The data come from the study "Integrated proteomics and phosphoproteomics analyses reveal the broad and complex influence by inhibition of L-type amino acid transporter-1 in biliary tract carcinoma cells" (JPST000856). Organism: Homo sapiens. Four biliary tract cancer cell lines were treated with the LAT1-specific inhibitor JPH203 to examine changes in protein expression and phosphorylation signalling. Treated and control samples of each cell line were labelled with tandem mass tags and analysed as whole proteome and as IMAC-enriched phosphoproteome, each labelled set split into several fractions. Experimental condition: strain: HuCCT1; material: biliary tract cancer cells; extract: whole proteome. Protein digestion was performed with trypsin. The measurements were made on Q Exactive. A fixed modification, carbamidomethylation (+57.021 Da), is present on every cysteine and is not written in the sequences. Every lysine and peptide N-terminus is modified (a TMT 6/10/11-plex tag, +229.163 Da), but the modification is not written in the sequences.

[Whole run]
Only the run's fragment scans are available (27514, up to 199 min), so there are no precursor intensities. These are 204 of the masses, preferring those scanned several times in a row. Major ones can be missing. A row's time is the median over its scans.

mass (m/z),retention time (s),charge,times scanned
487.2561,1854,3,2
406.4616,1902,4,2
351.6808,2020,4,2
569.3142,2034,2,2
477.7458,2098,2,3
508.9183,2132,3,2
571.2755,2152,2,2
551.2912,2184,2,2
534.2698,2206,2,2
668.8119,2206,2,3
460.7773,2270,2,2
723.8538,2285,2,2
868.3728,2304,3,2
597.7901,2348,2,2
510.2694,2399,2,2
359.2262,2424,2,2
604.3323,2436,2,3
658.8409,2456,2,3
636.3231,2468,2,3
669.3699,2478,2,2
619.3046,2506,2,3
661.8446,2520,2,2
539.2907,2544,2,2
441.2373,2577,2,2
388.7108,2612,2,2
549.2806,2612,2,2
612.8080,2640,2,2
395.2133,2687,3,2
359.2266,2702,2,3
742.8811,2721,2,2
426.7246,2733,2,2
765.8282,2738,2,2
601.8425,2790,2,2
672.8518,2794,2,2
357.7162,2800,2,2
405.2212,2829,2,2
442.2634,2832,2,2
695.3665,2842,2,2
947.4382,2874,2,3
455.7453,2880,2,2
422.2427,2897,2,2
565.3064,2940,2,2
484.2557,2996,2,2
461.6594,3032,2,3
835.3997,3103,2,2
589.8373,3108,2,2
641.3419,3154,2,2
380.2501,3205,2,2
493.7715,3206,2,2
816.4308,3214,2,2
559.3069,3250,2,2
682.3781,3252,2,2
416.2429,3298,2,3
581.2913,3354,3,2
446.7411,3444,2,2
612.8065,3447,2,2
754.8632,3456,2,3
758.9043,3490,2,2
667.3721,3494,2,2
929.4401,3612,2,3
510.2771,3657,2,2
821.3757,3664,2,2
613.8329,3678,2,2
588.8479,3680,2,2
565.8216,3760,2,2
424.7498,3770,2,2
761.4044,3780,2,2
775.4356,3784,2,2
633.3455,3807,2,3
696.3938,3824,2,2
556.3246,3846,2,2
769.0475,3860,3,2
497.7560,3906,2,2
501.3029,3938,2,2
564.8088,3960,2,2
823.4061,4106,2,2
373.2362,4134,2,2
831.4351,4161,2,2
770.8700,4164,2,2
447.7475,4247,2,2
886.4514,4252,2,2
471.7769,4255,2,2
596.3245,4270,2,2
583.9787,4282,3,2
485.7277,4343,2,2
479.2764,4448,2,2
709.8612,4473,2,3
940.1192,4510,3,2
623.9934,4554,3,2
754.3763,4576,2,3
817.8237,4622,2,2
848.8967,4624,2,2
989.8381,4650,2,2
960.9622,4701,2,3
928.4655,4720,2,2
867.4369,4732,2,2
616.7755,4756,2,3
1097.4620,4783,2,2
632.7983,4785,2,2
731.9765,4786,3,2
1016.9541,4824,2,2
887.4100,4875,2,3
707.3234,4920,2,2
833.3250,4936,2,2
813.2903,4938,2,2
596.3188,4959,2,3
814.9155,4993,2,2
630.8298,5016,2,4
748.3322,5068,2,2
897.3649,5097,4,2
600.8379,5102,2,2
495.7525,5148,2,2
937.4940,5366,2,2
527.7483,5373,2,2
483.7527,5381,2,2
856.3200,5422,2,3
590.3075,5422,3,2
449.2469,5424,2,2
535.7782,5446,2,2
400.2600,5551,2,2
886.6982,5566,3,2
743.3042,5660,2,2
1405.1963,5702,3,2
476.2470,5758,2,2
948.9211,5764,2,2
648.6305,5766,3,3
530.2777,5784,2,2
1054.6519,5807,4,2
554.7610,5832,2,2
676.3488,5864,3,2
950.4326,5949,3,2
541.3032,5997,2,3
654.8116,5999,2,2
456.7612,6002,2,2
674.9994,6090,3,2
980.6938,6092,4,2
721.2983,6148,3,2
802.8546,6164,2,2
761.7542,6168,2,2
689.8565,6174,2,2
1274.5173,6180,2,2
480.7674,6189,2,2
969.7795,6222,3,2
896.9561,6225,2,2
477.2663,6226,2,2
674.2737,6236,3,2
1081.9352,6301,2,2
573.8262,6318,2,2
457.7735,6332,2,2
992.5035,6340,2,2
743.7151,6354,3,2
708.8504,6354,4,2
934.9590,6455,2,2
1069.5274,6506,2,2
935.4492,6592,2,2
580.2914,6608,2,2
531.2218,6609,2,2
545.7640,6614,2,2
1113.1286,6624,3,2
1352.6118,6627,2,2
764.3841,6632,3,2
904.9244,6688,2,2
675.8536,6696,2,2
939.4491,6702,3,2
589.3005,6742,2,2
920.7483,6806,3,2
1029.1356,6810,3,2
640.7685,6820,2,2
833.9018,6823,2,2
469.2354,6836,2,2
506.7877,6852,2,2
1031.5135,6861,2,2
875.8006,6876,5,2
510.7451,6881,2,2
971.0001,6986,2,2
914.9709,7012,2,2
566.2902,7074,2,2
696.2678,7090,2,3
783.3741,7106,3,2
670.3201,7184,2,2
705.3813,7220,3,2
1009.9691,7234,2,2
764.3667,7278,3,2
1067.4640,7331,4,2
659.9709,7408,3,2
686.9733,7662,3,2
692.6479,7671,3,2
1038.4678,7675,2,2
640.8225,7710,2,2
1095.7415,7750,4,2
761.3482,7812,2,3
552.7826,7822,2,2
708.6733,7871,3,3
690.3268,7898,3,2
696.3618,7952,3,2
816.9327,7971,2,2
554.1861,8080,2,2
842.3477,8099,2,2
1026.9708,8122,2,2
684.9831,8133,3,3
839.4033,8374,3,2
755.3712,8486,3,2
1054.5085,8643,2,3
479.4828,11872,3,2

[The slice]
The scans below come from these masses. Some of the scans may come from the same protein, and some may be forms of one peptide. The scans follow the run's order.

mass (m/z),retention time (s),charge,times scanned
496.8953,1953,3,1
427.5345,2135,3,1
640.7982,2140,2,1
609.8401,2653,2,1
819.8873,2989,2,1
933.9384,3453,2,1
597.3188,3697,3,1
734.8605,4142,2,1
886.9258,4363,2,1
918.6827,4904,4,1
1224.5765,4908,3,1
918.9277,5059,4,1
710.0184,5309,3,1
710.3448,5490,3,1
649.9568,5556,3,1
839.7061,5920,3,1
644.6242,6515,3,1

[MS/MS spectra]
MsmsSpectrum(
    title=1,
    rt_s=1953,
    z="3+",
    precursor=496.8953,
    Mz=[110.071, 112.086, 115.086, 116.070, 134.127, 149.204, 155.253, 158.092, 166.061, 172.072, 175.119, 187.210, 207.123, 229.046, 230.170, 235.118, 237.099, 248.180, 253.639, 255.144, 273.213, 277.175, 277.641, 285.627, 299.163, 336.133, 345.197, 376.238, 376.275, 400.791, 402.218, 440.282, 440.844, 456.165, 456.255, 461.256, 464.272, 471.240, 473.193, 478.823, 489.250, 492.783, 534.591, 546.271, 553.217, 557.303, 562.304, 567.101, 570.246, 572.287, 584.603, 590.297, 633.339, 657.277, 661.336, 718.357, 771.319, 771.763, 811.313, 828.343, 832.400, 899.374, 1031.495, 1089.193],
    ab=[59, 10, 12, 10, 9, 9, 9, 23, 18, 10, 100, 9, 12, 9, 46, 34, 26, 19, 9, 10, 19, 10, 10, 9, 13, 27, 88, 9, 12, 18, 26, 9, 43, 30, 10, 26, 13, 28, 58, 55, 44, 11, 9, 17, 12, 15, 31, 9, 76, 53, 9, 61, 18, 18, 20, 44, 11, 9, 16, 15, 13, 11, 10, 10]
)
Candidate: N(deam)GSTAGNSPHCR(cit)
How sure: very high, 99%
Not ruled out: none in contention
Source protein: DnaJ homolog subfamily B member 14 (DNAJB14, Q8TBM8)
Fragment annotation: immonium H (110.071) | y1-H2O (158.092) | int(GN) (172.072) | int(PH-CO) (207.123) | cleaved tag (230.170) | int(PH) (235.118) | y3^2 (237.099) | y4^2 (285.627) | y2 (336.133) | b1 (345.197) | b2 (402.218) | y3-NH3 (456.165) | a3 (461.256) | b3-H2O (471.240) | y3 (473.193) | b3 (489.250) | y4-NH3 (553.217) | a4 (562.304) | y4 (570.246) | b4-H2O (572.287) | b4 (590.297) | a5 (633.339) | y5 (657.277) | b5 (661.336) | b6 (718.357) | y6 (771.319) | y7-NH3 (811.313) | y7 (828.343) | b7 (832.400) | y8 (899.374)

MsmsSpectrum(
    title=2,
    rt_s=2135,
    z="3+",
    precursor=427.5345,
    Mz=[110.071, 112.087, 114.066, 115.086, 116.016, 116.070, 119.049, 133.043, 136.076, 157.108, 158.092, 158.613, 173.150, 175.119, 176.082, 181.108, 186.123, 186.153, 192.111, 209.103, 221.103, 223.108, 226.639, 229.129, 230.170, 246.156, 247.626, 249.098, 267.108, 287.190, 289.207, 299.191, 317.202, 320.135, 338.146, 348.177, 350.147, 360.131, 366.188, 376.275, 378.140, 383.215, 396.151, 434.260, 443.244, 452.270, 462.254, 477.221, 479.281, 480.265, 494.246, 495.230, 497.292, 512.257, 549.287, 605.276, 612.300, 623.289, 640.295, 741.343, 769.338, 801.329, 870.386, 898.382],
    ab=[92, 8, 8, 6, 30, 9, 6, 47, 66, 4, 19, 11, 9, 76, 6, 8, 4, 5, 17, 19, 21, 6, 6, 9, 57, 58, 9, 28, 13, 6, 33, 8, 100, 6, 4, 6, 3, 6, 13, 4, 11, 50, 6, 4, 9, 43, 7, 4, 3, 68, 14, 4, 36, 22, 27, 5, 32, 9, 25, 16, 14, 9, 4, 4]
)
Candidate: SYCEEHAR
How sure: very high, 99%
Not ruled out: none in contention
Source protein: Guanine nucleotide-binding protein G(I)/G(S)/G(O) subunit gamma-12 (GNG12, Q9UBI6)
Fragment annotation: immonium H (110.071) | immonium R-NH3 (112.087) | immonium C(cam) (133.043) | immonium Y (136.076) | y1-H2O (157.108) | y1-NH3 (158.092) | y1 (175.119) | int(HA-CO) (181.108) | y3^2 (192.111) | int(HA) (209.103) | y2-NH3 (229.129) | cleaved tag (230.170) | y2 (246.156) | y4-H2O^2 (247.626) | int(EH-H2O) (249.098) | int(EH) (267.108) | a1 (289.207) | b1 (317.202) | int(EHA-H2O) (320.135) | int(EHA) (338.146) | y3-NH3 (366.188) | int(EEH-H2O) (378.140) | y3 (383.215) | int(EEH) (396.151) | a2 (452.270) | b2-H2O (462.254) | b2 (480.265) | y4-H2O (494.246) | y4-NH3 (495.230) | y4 (512.257) | a3 (612.300) | y5-H2O (623.289) | b3 (640.295) | a4 (741.343) | b4 (769.338) | y6 (801.329) | a5 (870.386) | b5 (898.382)

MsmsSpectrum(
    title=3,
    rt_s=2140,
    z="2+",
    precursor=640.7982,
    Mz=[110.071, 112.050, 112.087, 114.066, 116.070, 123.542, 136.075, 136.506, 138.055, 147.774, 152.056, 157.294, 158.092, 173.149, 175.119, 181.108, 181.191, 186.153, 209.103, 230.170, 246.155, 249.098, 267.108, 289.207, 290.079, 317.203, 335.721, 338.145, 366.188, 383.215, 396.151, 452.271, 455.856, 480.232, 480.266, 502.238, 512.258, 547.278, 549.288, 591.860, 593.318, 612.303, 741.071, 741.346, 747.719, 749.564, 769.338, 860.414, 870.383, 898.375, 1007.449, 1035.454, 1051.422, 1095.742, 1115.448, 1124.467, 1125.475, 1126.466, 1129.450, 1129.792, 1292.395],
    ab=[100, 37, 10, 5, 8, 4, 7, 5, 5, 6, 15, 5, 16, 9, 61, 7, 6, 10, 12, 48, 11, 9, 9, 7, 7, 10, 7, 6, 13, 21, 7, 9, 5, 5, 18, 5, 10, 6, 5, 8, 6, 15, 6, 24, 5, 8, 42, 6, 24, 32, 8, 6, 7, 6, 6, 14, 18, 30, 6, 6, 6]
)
Same neutral mass as scan 2, at another charge and at about the same time. The peaks in common include scan 2's b1, b2, b4, b5, y1, y2, y3 and y4.
Candidate: SYCEEHAR
How sure: very high, 99%
Not ruled out: none in contention
Source protein: Guanine nucleotide-binding protein G(I)/G(S)/G(O) subunit gamma-12 (GNG12, Q9UBI6)
Fragment annotation: immonium H (110.071) | immonium R-NH3 (112.087) | immonium Y (136.075) | y1-NH3 (158.092) | y1 (175.119) | int(HA-CO) (181.108) | int(HA) (209.103) | cleaved tag (230.170) | y2 (246.155) | int(EH-H2O) (249.098) | int(EH) (267.108) | a1 (289.207) | int(CE) (290.079) | b1 (317.203) | int(EHA) (338.145) | y3-NH3 (366.188) | y3 (383.215) | int(EEH) (396.151) | a2 (452.271) | b2 (480.266) | y4 (512.258) | a3 (612.303) | a4 (741.346) | b4 (769.338) | a5 (870.383) | b5 (898.375)

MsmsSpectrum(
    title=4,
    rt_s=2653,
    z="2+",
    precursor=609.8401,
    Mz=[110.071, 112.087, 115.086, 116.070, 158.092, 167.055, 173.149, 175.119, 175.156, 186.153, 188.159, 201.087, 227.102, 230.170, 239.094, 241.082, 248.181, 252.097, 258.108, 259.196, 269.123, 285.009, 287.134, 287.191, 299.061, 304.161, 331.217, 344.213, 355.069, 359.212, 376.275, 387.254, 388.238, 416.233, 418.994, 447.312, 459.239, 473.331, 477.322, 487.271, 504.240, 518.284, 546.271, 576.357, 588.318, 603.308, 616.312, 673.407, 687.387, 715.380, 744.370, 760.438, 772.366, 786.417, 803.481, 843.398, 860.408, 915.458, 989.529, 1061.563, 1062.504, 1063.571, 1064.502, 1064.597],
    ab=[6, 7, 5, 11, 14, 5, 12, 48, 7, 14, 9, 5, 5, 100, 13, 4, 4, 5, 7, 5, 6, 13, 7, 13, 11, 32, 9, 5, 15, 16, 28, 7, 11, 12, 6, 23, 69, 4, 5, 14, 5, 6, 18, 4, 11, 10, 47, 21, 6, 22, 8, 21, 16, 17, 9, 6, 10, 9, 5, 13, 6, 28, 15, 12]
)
Candidate: GGDSPEAK
How sure: very high, 99%
Not ruled out: none in contention
Source protein: Epidermal growth factor receptor kinase substrate 8-like protein 2 (EPS8L2, Q9H6S3)
Fragment annotation: cleaved tag (230.170) | a1 (259.196) | b1 (287.191) | b2 (344.213) | y1 (376.275) | y2 (447.312) | b3 (459.239) | b4 (546.271) | y3 (576.357) | y4 (673.407) | a6 (744.370) | y5 (760.438) | b6 (772.366) | b7 (843.398) | y7-NH3 (915.458)

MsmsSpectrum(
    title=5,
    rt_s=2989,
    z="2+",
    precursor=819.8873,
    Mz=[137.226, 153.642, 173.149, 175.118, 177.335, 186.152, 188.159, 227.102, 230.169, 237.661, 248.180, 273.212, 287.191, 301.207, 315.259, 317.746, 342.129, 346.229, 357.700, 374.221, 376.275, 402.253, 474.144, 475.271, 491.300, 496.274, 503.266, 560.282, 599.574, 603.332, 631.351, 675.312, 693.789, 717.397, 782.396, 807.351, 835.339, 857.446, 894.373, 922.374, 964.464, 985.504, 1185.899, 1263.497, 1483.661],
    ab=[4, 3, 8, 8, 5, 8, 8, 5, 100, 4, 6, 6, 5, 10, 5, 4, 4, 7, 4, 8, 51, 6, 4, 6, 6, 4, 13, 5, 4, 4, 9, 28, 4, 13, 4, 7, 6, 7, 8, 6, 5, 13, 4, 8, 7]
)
Candidate: GSEGDCSPEDK
How sure: very high, 99%
Not ruled out: none in contention
Source protein: G patch domain-containing protein 8 (GPATCH8, Q9UKJ3)
Fragment annotation: cleaved tag (230.169) | b1 (287.191) | int(PED) (342.129) | a2 (346.229) | b2 (374.221) | y1 (376.275) | a3 (475.271) | y2 (491.300) | b3 (503.266) | b4 (560.282) | b5 (675.312) | y4 (717.397) | a6 (807.351) | b6 (835.339) | a7 (894.373) | b7 (922.374) | y6 (964.464) | b10 (1263.497)

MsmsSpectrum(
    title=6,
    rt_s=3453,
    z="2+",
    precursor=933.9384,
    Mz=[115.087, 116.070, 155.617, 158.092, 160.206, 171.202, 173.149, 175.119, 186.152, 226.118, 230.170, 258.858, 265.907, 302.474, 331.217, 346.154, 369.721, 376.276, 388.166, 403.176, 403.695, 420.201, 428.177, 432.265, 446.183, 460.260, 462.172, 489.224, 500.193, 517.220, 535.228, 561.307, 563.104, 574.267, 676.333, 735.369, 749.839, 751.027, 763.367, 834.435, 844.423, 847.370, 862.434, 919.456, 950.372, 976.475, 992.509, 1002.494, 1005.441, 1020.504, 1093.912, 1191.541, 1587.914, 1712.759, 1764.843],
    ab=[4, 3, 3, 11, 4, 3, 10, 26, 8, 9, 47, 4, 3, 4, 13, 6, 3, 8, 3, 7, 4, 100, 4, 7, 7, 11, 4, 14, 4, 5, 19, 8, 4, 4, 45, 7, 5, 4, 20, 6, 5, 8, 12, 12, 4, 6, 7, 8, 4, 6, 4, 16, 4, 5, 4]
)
Candidate: TETDSVGTPQSN(deam)GGMR
How sure: very high, 99%
Not ruled out: none in contention
Source protein: Rac GTPase-activating protein 1 (RACGAP1, Q9H0H5)
Fragment annotation: y1-NH3 (158.092) | y1 (175.119) | int(PQ) (226.118) | cleaved tag (230.170) | b1 (331.217) | y3-NH3 (346.154) | y4-NH3 (403.176) | y4 (420.201) | int(PQSN(deam)) (428.177) | a2 (432.265) | b2 (460.260) | y5 (535.228) | b3 (561.307) | b4 (676.333) | a5 (735.369) | b5 (763.367) | a6 (834.435) | b6-H2O (844.423) | y8 (847.370) | b6 (862.434) | b7 (919.456) | a8 (992.509) | b8-H2O (1002.494) | y10 (1005.441) | b8 (1020.504) | y12 (1191.541)

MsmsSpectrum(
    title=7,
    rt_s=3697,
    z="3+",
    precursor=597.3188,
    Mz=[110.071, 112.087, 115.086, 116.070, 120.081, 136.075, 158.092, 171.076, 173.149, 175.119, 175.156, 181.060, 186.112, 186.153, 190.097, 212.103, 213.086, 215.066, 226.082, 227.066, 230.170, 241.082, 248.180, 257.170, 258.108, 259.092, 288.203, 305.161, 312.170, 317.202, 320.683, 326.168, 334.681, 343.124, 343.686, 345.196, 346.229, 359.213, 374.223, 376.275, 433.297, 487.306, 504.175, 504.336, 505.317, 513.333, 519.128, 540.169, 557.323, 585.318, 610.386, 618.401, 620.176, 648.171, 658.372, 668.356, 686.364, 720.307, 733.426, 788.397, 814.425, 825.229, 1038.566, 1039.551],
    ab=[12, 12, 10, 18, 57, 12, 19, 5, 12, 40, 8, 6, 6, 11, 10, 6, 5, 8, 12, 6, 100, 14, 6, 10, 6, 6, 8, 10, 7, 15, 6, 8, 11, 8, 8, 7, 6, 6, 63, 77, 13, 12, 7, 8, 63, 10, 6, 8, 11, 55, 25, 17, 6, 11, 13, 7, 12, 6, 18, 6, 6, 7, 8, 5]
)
Candidate: SGPNTQNEDIEK
How sure: very high, 99%
Not ruled out: none in contention
Source protein: Ribosome biogenesis protein BMS1 homolog (BMS1, Q14692)
Fragment annotation: cleaved tag (230.170) | b1 (317.202) | a2 (346.229) | b2 (374.223) | y1 (376.275) | y2-H2O (487.306) | y2 (505.317) | a4 (557.323) | b4 (585.318) | y3 (618.401) | a5 (658.372) | b5-H2O (668.356) | b5 (686.364) | y4 (733.426) | b6 (814.425)

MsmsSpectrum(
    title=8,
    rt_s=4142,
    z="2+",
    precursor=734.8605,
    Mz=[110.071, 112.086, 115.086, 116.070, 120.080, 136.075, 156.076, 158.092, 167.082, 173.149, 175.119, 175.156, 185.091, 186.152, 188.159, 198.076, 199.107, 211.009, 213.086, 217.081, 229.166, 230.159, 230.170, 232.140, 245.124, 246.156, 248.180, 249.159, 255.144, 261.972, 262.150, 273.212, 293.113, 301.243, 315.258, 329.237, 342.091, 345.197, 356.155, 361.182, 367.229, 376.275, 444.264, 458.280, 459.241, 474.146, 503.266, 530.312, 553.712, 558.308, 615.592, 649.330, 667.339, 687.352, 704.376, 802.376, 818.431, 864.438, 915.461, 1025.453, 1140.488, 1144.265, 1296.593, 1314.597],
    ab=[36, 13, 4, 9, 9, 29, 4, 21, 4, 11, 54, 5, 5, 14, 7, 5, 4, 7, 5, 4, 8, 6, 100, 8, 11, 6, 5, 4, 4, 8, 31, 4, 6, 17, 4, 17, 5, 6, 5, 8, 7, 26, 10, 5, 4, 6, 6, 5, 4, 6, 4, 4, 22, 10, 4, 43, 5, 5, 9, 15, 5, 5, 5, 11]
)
Candidate: VDNEDIYESR
How sure: very high, 99%
Not ruled out: none in contention
Source protein: Tyrosine-protein kinase FRK (FRK, P42685)
Fragment annotation: immonium R-NH3 (112.086) | immonium Y (136.075) | y1-NH3 (158.092) | y1 (175.119) | int(ES) (217.081) | cleaved tag (230.170) | y2-NH3 (245.124) | y2 (262.150) | int(YE) (293.113) | a1 (301.243) | b1 (329.237) | b2 (444.264) | int(DNED) (474.146) | a3 (530.312) | b3 (558.308) | y5-H2O (649.330) | y5 (667.339) | b4 (687.352) | b5 (802.376) | b6 (915.461) | y8 (1025.453) | y9 (1140.488)

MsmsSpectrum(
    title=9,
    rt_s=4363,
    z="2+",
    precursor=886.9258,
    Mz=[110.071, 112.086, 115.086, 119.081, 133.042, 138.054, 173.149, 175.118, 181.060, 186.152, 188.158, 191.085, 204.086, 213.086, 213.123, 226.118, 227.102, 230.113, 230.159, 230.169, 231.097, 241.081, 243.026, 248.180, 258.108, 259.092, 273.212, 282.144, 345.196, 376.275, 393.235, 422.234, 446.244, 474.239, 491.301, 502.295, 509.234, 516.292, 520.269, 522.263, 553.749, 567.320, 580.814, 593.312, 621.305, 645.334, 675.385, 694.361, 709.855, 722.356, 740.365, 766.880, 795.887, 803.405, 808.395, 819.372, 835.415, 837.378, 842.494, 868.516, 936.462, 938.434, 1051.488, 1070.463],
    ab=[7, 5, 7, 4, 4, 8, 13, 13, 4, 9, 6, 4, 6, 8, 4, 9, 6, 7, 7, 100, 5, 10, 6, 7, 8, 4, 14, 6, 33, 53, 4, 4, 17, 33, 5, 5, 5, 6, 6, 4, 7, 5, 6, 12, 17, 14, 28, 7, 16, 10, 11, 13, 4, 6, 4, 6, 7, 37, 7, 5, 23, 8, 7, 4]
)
Candidate: DEFTN(deam)TCPSDK
How sure: very high, 99%
Not ruled out: none in contention
Source protein: Chloride intracellular channel protein 4 (CLIC4, Q9Y696)
Fragment annotation: immonium C(cam) (133.042) | cleaved tag (230.169) | b1 (345.196) | y1 (376.275) | a2 (446.244) | b2 (474.239) | y2 (491.301) | a3 (593.312) | b3 (621.305) | y4 (675.385) | a4 (694.361) | b4 (722.356) | b5-H2O (819.372) | y5 (835.415) | b5 (837.378) | y6 (936.462) | b6 (938.434) | y7 (1051.488)

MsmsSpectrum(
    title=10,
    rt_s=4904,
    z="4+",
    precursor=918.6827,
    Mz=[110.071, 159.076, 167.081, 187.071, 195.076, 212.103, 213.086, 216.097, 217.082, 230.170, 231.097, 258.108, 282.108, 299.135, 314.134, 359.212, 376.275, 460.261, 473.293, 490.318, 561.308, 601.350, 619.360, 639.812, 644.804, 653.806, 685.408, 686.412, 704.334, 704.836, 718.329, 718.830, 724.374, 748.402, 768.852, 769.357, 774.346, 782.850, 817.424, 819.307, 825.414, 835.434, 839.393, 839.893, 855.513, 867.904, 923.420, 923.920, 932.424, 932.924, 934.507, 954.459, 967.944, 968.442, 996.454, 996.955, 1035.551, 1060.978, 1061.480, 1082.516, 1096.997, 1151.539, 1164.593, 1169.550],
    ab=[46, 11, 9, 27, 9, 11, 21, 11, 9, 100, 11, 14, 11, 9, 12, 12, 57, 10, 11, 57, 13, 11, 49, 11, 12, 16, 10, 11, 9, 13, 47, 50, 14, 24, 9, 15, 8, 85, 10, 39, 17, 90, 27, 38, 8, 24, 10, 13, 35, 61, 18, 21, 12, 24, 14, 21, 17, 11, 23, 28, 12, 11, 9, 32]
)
Candidate: ETTYTEQSHEELGEAGEASQTETVSEENK
How sure: very high, 99%
Not ruled out: none in contention
Source protein: Oxysterol-binding protein-related protein 8 (OSBPL8, Q9BZF1)
Fragment annotation: immonium H (110.071) | int(AS) (159.076) | int(GE) (187.071) | int(TE-H2O) (213.086) | int(QS) (216.097) | int(SE) (217.082) | cleaved tag (230.170) | int(TE) (231.097) | int(EQ) (258.108) | b1 (359.212) | y1 (376.275) | b2 (460.261) | y2-NH3 (473.293) | y2 (490.318) | b3 (561.308) | y3-H2O (601.350) | y3 (619.360) | b9-H2O^2 (644.804) | b9^2 (653.806) | b10^2 (718.329) | b10^2+i (718.830) | b4 (724.374) | y4 (748.402) | b11^2 (782.850) | y5-H2O (817.424) | b5 (825.414) | y5 (835.434) | b12^2 (839.393) | b12^2+i (839.893) | b13^2 (867.904) | b14-H2O^2 (923.420) | b14-NH3^2 (923.920) | b14^2 (932.424) | b14^2+i (932.924) | y6 (934.507) | b6 (954.459) | b15^2 (967.944) | b15^2+i (968.442) | b16^2 (996.454) | b16^2+i (996.955) | y7 (1035.551) | b17^2 (1060.978) | b17^2+i (1061.480) | b7 (1082.516) | b8-H2O (1151.539) | y8 (1164.593) | b8 (1169.550)

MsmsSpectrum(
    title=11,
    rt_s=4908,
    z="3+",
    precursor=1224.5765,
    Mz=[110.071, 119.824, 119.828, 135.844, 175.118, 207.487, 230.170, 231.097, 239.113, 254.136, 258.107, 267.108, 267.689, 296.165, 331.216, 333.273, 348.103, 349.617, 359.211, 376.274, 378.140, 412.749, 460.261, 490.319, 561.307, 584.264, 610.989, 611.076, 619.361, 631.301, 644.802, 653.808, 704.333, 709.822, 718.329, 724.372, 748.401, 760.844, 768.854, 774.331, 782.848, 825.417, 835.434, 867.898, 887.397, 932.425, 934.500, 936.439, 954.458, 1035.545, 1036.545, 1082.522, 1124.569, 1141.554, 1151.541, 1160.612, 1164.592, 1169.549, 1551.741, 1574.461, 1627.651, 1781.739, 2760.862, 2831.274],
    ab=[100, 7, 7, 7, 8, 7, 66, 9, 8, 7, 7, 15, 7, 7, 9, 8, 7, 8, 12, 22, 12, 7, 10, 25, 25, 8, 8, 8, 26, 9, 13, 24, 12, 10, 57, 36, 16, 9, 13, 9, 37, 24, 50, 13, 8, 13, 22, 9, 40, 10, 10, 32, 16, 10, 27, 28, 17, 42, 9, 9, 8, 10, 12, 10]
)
Same neutral mass as scan 10, in a different charge state and at about the same time. Recurring here: that scan's y1, y2, y3, y4, y5, y6, y7 and y8.
Candidate: ETTYTEQSHEELGEAGEASQTETVSEENK
How sure: very high, 99%
Not ruled out: none in contention
Source protein: Oxysterol-binding protein-related protein 8 (OSBPL8, Q9BZF1)
Fragment annotation: immonium H (110.071) | cleaved tag (230.170) | int(TE) (231.097) | int(HE-CO) (239.113) | int(EQ) (258.107) | int(HE) (267.108) | a1 (331.216) | b1 (359.211) | y1 (376.274) | b2 (460.261) | y2 (490.319) | b3 (561.307) | y3 (619.361) | b9-H2O^2 (644.802) | b9^2 (653.808) | b10-NH3^2 (709.822) | b10^2 (718.329) | b4 (724.372) | y4 (748.401) | b11-NH3^2 (774.331) | b11^2 (782.848) | b5 (825.417) | y5 (835.434) | b13^2 (867.898) | b14^2 (932.425) | y6 (934.500) | b6-H2O (936.439) | b6 (954.458) | y7 (1035.545) | y7+i (1036.545) | b7 (1082.522) | a8 (1141.554) | b8-H2O (1151.541) | y8 (1164.592) | b8 (1169.549)

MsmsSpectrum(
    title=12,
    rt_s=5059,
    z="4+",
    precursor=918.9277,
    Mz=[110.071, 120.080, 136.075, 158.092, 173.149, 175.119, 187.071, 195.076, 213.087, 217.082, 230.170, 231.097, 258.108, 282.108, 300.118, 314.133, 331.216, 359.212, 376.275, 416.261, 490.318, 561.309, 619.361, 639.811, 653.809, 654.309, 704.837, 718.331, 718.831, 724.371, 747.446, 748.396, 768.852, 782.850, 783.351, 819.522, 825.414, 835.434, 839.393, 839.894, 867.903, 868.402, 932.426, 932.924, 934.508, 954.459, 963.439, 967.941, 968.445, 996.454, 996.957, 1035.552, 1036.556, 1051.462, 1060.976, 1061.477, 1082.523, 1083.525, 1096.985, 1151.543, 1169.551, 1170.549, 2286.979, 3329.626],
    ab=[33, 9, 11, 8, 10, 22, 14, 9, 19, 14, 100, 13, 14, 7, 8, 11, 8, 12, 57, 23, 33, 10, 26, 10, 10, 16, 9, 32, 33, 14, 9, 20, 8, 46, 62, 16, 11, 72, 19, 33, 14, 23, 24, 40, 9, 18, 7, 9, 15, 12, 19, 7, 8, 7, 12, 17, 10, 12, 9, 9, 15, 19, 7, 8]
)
Compared with scan 11, the neutral mass is about 0.97 Da heavier. The peaks in common include scan 11's b14^2, y1, y2, y3, y4, y5, y6 and y7.
Candidate: ETTYTEQSHEELGEAGEASQ(deam)TETVSEENK
How sure: low, 50%
Not ruled out: ETTYTEQSHEELGEAGEASQTETVSEENK with an M+1 precursor (very low, 10%); something unlisted (low, 40%)
Source protein: Oxysterol-binding protein-related protein 8 (OSBPL8, Q9BZF1), if the peptide is right
Fragment annotation (best match): immonium H (110.071) | immonium Y (136.075) | int(GE) (187.071) | int(TE-H2O) (213.087) | int(SQ(deam)) (217.082) | cleaved tag (230.170) | int(TE) (231.097) | int(EQ) (258.108) | a1 (331.216) | b1 (359.212) | y1 (376.275) | y2 (490.318) | b3 (561.309) | y3 (619.361) | b9^2 (653.809) | b9^2+i (654.309) | b10^2 (718.331) | b10^2+i (718.831) | b4 (724.371) | y4 (748.396) | b11^2 (782.850) | b11^2+i (783.351) | b5 (825.414) | y5 (835.434) | b12^2 (839.393) | b12^2+i (839.894) | b13^2 (867.903) | b13^2+i (868.402) | b14^2 (932.426) | b14^2+i (932.924) | y6 (934.508) | b6 (954.459) | b15^2 (967.941) | b15^2+i (968.445) | b16^2 (996.454) | b16^2+i (996.957) | y7 (1035.552) | y7+i (1036.556) | b17^2 (1060.976) | b17^2+i (1061.477) | b7 (1082.523) | b7+i (1083.525) | b8-H2O (1151.543) | b8 (1169.551) | b8+i (1170.549)

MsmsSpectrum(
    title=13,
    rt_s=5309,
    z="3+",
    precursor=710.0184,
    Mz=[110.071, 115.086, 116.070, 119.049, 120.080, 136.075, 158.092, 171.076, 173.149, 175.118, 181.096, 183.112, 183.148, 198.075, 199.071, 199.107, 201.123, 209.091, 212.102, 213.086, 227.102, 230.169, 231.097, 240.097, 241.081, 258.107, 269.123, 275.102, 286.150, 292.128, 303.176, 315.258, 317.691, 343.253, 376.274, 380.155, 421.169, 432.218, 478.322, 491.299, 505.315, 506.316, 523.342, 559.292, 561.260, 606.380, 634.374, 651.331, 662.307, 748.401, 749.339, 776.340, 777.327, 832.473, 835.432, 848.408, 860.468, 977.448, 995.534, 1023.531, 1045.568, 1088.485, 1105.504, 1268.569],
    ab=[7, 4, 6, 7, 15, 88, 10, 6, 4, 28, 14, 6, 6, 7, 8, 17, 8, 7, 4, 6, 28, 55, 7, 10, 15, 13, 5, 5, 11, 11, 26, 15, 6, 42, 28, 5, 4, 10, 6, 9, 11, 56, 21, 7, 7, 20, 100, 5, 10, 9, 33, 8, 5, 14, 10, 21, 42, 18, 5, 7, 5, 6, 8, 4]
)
Candidate: LYQPEYQEVSTEEQR
How sure: very high, 99%
Not ruled out: none in contention
Source protein: Hypoxia up-regulated protein 1 (HYOU1, Q9Y4L1)
Fragment annotation: immonium Y (136.075) | y1-NH3 (158.092) | y1 (175.118) | int(PE-CO) (199.107) | int(PE-H2O) (209.091) | int(TE-H2O) (213.086) | int(PE) (227.102) | cleaved tag (230.169) | int(TE) (231.097) | int(QE-H2O) (240.097) | int(QE) (258.107) | y2-NH3 (286.150) | int(YQ) (292.128) | y2 (303.176) | a1 (315.258) | b1 (343.253) | int(EYQ) (421.169) | y3 (432.218) | a2 (478.322) | b2 (506.316) | y4 (561.260) | a3 (606.380) | b3 (634.374) | y5 (662.307) | y6 (749.339) | a5 (832.473) | y7 (848.408) | b5 (860.468) | y8 (977.448) | a6 (995.534) | b6 (1023.531) | y9-NH3 (1088.485) | y9 (1105.504) | y10 (1268.569)

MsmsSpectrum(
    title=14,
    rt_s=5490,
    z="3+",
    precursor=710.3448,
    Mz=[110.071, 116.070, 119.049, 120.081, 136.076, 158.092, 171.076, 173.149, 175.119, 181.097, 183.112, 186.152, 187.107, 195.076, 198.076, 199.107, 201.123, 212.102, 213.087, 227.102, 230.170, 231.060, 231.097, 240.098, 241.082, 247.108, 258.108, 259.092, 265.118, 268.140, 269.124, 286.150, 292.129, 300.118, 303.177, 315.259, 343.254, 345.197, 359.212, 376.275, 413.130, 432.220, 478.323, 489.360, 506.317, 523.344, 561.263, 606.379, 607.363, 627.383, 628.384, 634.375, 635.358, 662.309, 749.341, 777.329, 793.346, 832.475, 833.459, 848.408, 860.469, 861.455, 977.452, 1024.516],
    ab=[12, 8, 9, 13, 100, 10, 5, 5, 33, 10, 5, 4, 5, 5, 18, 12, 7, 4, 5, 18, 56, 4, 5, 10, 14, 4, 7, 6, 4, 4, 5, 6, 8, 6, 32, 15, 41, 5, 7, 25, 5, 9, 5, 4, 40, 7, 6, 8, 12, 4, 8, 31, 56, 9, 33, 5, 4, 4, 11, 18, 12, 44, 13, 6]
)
Relative to scan 13, the neutral mass is about 0.98 Da heavier. Recurring here: that scan's y1, y2, y3, y4, y5, y6, y7 and y8. Moved by the same mass: scan 13's b3 to 635.358, b5 to 861.455, b6 to 1024.516.
Candidate: LYQ(deam)PEYQEVSTEEQR
How sure: very high, 98%
Not ruled out: none in contention
Source protein: Hypoxia up-regulated protein 1 (HYOU1, Q9Y4L1)
Fragment annotation: immonium Y (136.076) | y1-NH3 (158.092) | y1 (175.119) | int(VS) (187.107) | int(Q(deam)P-CO) (199.107) | int(TE-H2O) (213.087) | int(Q(deam)P) (227.102) | cleaved tag (230.170) | int(TE) (231.097) | int(QE-H2O) (240.098) | int(EE-H2O) (241.082) | int(QE) (258.108) | int(EE) (259.092) | y2-NH3 (286.150) | int(YQ) (292.129) | y2 (303.177) | a1 (315.259) | b1 (343.254) | y3 (432.220) | a2 (478.323) | b2 (506.317) | y4 (561.263) | a3 (607.363) | b3 (635.358) | y5 (662.309) | y6 (749.341) | a5 (833.459) | y7 (848.408) | b5 (861.455) | y8 (977.452) | b6 (1024.516)

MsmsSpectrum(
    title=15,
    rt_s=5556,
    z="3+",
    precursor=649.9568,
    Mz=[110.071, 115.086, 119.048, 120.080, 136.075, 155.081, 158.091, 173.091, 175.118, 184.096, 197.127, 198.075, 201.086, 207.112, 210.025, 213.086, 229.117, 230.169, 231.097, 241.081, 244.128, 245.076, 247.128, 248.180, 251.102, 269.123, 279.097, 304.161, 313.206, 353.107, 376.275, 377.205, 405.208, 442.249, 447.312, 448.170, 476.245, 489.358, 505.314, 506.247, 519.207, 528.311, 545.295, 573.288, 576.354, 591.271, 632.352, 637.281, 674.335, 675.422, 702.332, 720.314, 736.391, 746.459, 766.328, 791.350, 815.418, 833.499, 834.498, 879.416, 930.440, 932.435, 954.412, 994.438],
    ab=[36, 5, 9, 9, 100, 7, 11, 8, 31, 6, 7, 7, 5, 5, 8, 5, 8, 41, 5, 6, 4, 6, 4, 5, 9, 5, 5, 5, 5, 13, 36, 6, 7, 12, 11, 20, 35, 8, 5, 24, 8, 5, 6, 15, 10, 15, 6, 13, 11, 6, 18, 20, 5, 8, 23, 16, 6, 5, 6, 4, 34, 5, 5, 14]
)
Candidate: M(ox)EMELDYAEDATER
How sure: very high, 99%
Not ruled out: none in contention
Source protein: G patch domain-containing protein 8 (GPATCH8, Q9UKJ3)
Fragment annotation: immonium Y (136.075) | int(AT-H2O) (155.081) | y1-NH3 (158.091) | int(AT) (173.091) | y1 (175.118) | int(AE) (201.086) | int(TE-H2O) (213.086) | int(LD) (229.117) | cleaved tag (230.169) | int(TE) (231.097) | int(ED) (245.076) | int(DY-CO) (251.102) | int(DY) (279.097) | y2 (304.161) | b1 (377.205) | y3 (405.208) | b2-CH4SO (442.249) | y4 (476.245) | b2 (506.247) | b3-CH4SO (573.288) | y5 (591.271) | b3 (637.281) | b4-CH4SO (702.332) | y6 (720.314) | b4 (766.328) | y7 (791.350) | b5-CH4SO (815.418) | b5 (879.416) | b6-CH4SO (930.440) | y8 (954.412) | b6 (994.438)

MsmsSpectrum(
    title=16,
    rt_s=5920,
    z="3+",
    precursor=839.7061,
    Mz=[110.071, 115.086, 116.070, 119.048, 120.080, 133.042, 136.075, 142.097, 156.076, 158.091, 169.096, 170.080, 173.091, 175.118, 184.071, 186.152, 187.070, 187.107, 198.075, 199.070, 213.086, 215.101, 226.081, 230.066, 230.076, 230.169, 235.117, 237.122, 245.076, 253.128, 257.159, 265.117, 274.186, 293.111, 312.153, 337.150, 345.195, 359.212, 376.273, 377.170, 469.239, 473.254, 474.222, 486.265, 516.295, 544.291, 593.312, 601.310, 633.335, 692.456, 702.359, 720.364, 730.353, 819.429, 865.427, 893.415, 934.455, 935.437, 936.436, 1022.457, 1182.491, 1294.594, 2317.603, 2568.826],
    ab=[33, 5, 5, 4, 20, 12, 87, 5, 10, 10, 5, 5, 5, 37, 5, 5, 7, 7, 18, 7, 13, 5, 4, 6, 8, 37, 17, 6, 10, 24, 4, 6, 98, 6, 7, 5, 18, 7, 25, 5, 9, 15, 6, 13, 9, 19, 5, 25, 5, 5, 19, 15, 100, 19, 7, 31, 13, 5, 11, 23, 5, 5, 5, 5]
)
Candidate: DQAGEYECSAENDVSFPDVR
How sure: very high, 99%
Not ruled out: none in contention
Source protein: Neuronal growth regulator 1 (NEGR1, Q7Z3B1)
Fragment annotation: immonium F (120.080) | immonium C(cam) (133.042) | immonium Y (136.075) | y1-NH3 (158.091) | int(VS-H2O) (169.096) | y1 (175.118) | int(GE) (187.070) | int(VS) (187.107) | int(PD) (213.086) | int(DV) (215.101) | int(ND) (230.076) | cleaved tag (230.169) | y2-NH3 (257.159) | int(EY-CO) (265.117) | y2 (274.186) | int(EY) (293.111) | int(PDV) (312.153) | b1 (345.195) | y4-NH3 (469.239) | b2 (473.254) | y4 (486.265) | a3 (516.295) | b3 (544.291) | b4 (601.310) | y5 (633.335) | y6-H2O (702.359) | y6 (720.364) | b5 (730.353) | y7 (819.429) | a6 (865.427) | b6 (893.415) | y8 (934.455) | b7 (1022.457) | b8 (1182.491)

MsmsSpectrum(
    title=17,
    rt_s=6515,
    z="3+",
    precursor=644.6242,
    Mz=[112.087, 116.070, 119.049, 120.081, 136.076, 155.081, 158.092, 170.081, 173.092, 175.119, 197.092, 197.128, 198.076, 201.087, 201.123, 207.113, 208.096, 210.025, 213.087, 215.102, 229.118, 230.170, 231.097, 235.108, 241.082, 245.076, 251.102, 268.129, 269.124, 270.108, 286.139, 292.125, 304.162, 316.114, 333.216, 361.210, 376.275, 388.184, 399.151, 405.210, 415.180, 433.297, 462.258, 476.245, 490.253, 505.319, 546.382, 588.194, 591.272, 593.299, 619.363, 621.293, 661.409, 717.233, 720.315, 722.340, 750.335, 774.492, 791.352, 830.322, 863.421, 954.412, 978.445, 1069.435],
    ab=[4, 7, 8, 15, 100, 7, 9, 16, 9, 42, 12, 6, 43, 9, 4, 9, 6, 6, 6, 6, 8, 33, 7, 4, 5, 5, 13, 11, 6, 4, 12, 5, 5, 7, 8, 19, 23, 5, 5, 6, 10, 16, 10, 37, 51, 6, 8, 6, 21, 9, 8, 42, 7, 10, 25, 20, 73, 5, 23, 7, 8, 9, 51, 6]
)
Against scan 15, the neutral mass is about 16.00 Da lighter. The peaks in common include that scan's y1, y2, y3, y4, y5, y6, y7 and y8. Moved by the same mass: scan 15's b1 to 361.210, b2 to 490.253, b3 to 621.293, b4 to 750.335, b5 to 863.421.
Candidate: MEMELDYAEDATER
How sure: very high, 99%
Not ruled out: none in contention
Source protein: G patch domain-containing protein 8 (GPATCH8, Q9UKJ3)
Fragment annotation: immonium R-NH3 (112.087) | immonium Y (136.076) | int(AT-H2O) (155.081) | y1-NH3 (158.092) | int(AT) (173.092) | y1 (175.119) | int(AE) (201.087) | int(LD-CO) (201.123) | int(YA-CO) (207.113) | int(TE-H2O) (213.087) | int(LD) (229.118) | cleaved tag (230.170) | int(TE) (231.097) | int(YA) (235.108) | int(ED) (245.076) | y2 (304.162) | int(AED) (316.114) | a1 (333.216) | b1 (361.210) | y3-NH3 (388.184) | y3 (405.210) | a2 (462.258) | y4 (476.245) | b2 (490.253) | y5 (591.272) | a3 (593.299) | b3 (621.293) | y6 (720.315) | a4 (722.340) | b4 (750.335) | y7 (791.352) | b5 (863.421) | y8 (954.412) | b6 (978.445) | y9 (1069.435)

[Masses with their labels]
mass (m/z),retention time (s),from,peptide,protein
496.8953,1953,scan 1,N(deam)GSTAGNSPHCR(cit),DNAJB14
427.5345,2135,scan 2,SYCEEHAR,GNG12
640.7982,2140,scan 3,SYCEEHAR,GNG12
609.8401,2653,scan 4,GGDSPEAK,EPS8L2
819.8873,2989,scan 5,GSEGDCSPEDK,GPATCH8
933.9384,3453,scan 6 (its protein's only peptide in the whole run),TETDSVGTPQSN(deam)GGMR,RACGAP1 (rests on one peptide)
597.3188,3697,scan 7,SGPNTQNEDIEK,BMS1
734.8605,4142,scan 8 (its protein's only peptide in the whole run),VDNEDIYESR,FRK (rests on one peptide)
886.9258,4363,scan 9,DEFTN(deam)TCPSDK,CLIC4
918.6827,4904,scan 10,ETTYTEQSHEELGEAGEASQTETVSEENK,OSBPL8
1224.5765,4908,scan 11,ETTYTEQSHEELGEAGEASQTETVSEENK,OSBPL8
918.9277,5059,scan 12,ETTYTEQSHEELGEAGEASQ(deam)TETVSEENK (uncertain),"OSBPL8, if the peptide is right"
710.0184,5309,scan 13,LYQPEYQEVSTEEQR,HYOU1
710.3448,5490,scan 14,LYQ(deam)PEYQEVSTEEQR,HYOU1
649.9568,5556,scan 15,M(ox)EMELDYAEDATER,GPATCH8
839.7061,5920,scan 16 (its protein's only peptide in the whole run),DQAGEYECSAENDVSFPDVR,NEGR1 (rests on one peptide)
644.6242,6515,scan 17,MEMELDYAEDATER,GPATCH8

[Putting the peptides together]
- Scans 5, 15 and 17: 2 peptides of G patch domain-containing protein 8 (GPATCH8, Q9UKJ3). These scans cover residues 84-97 and 1075-1085 of its 1502 residues.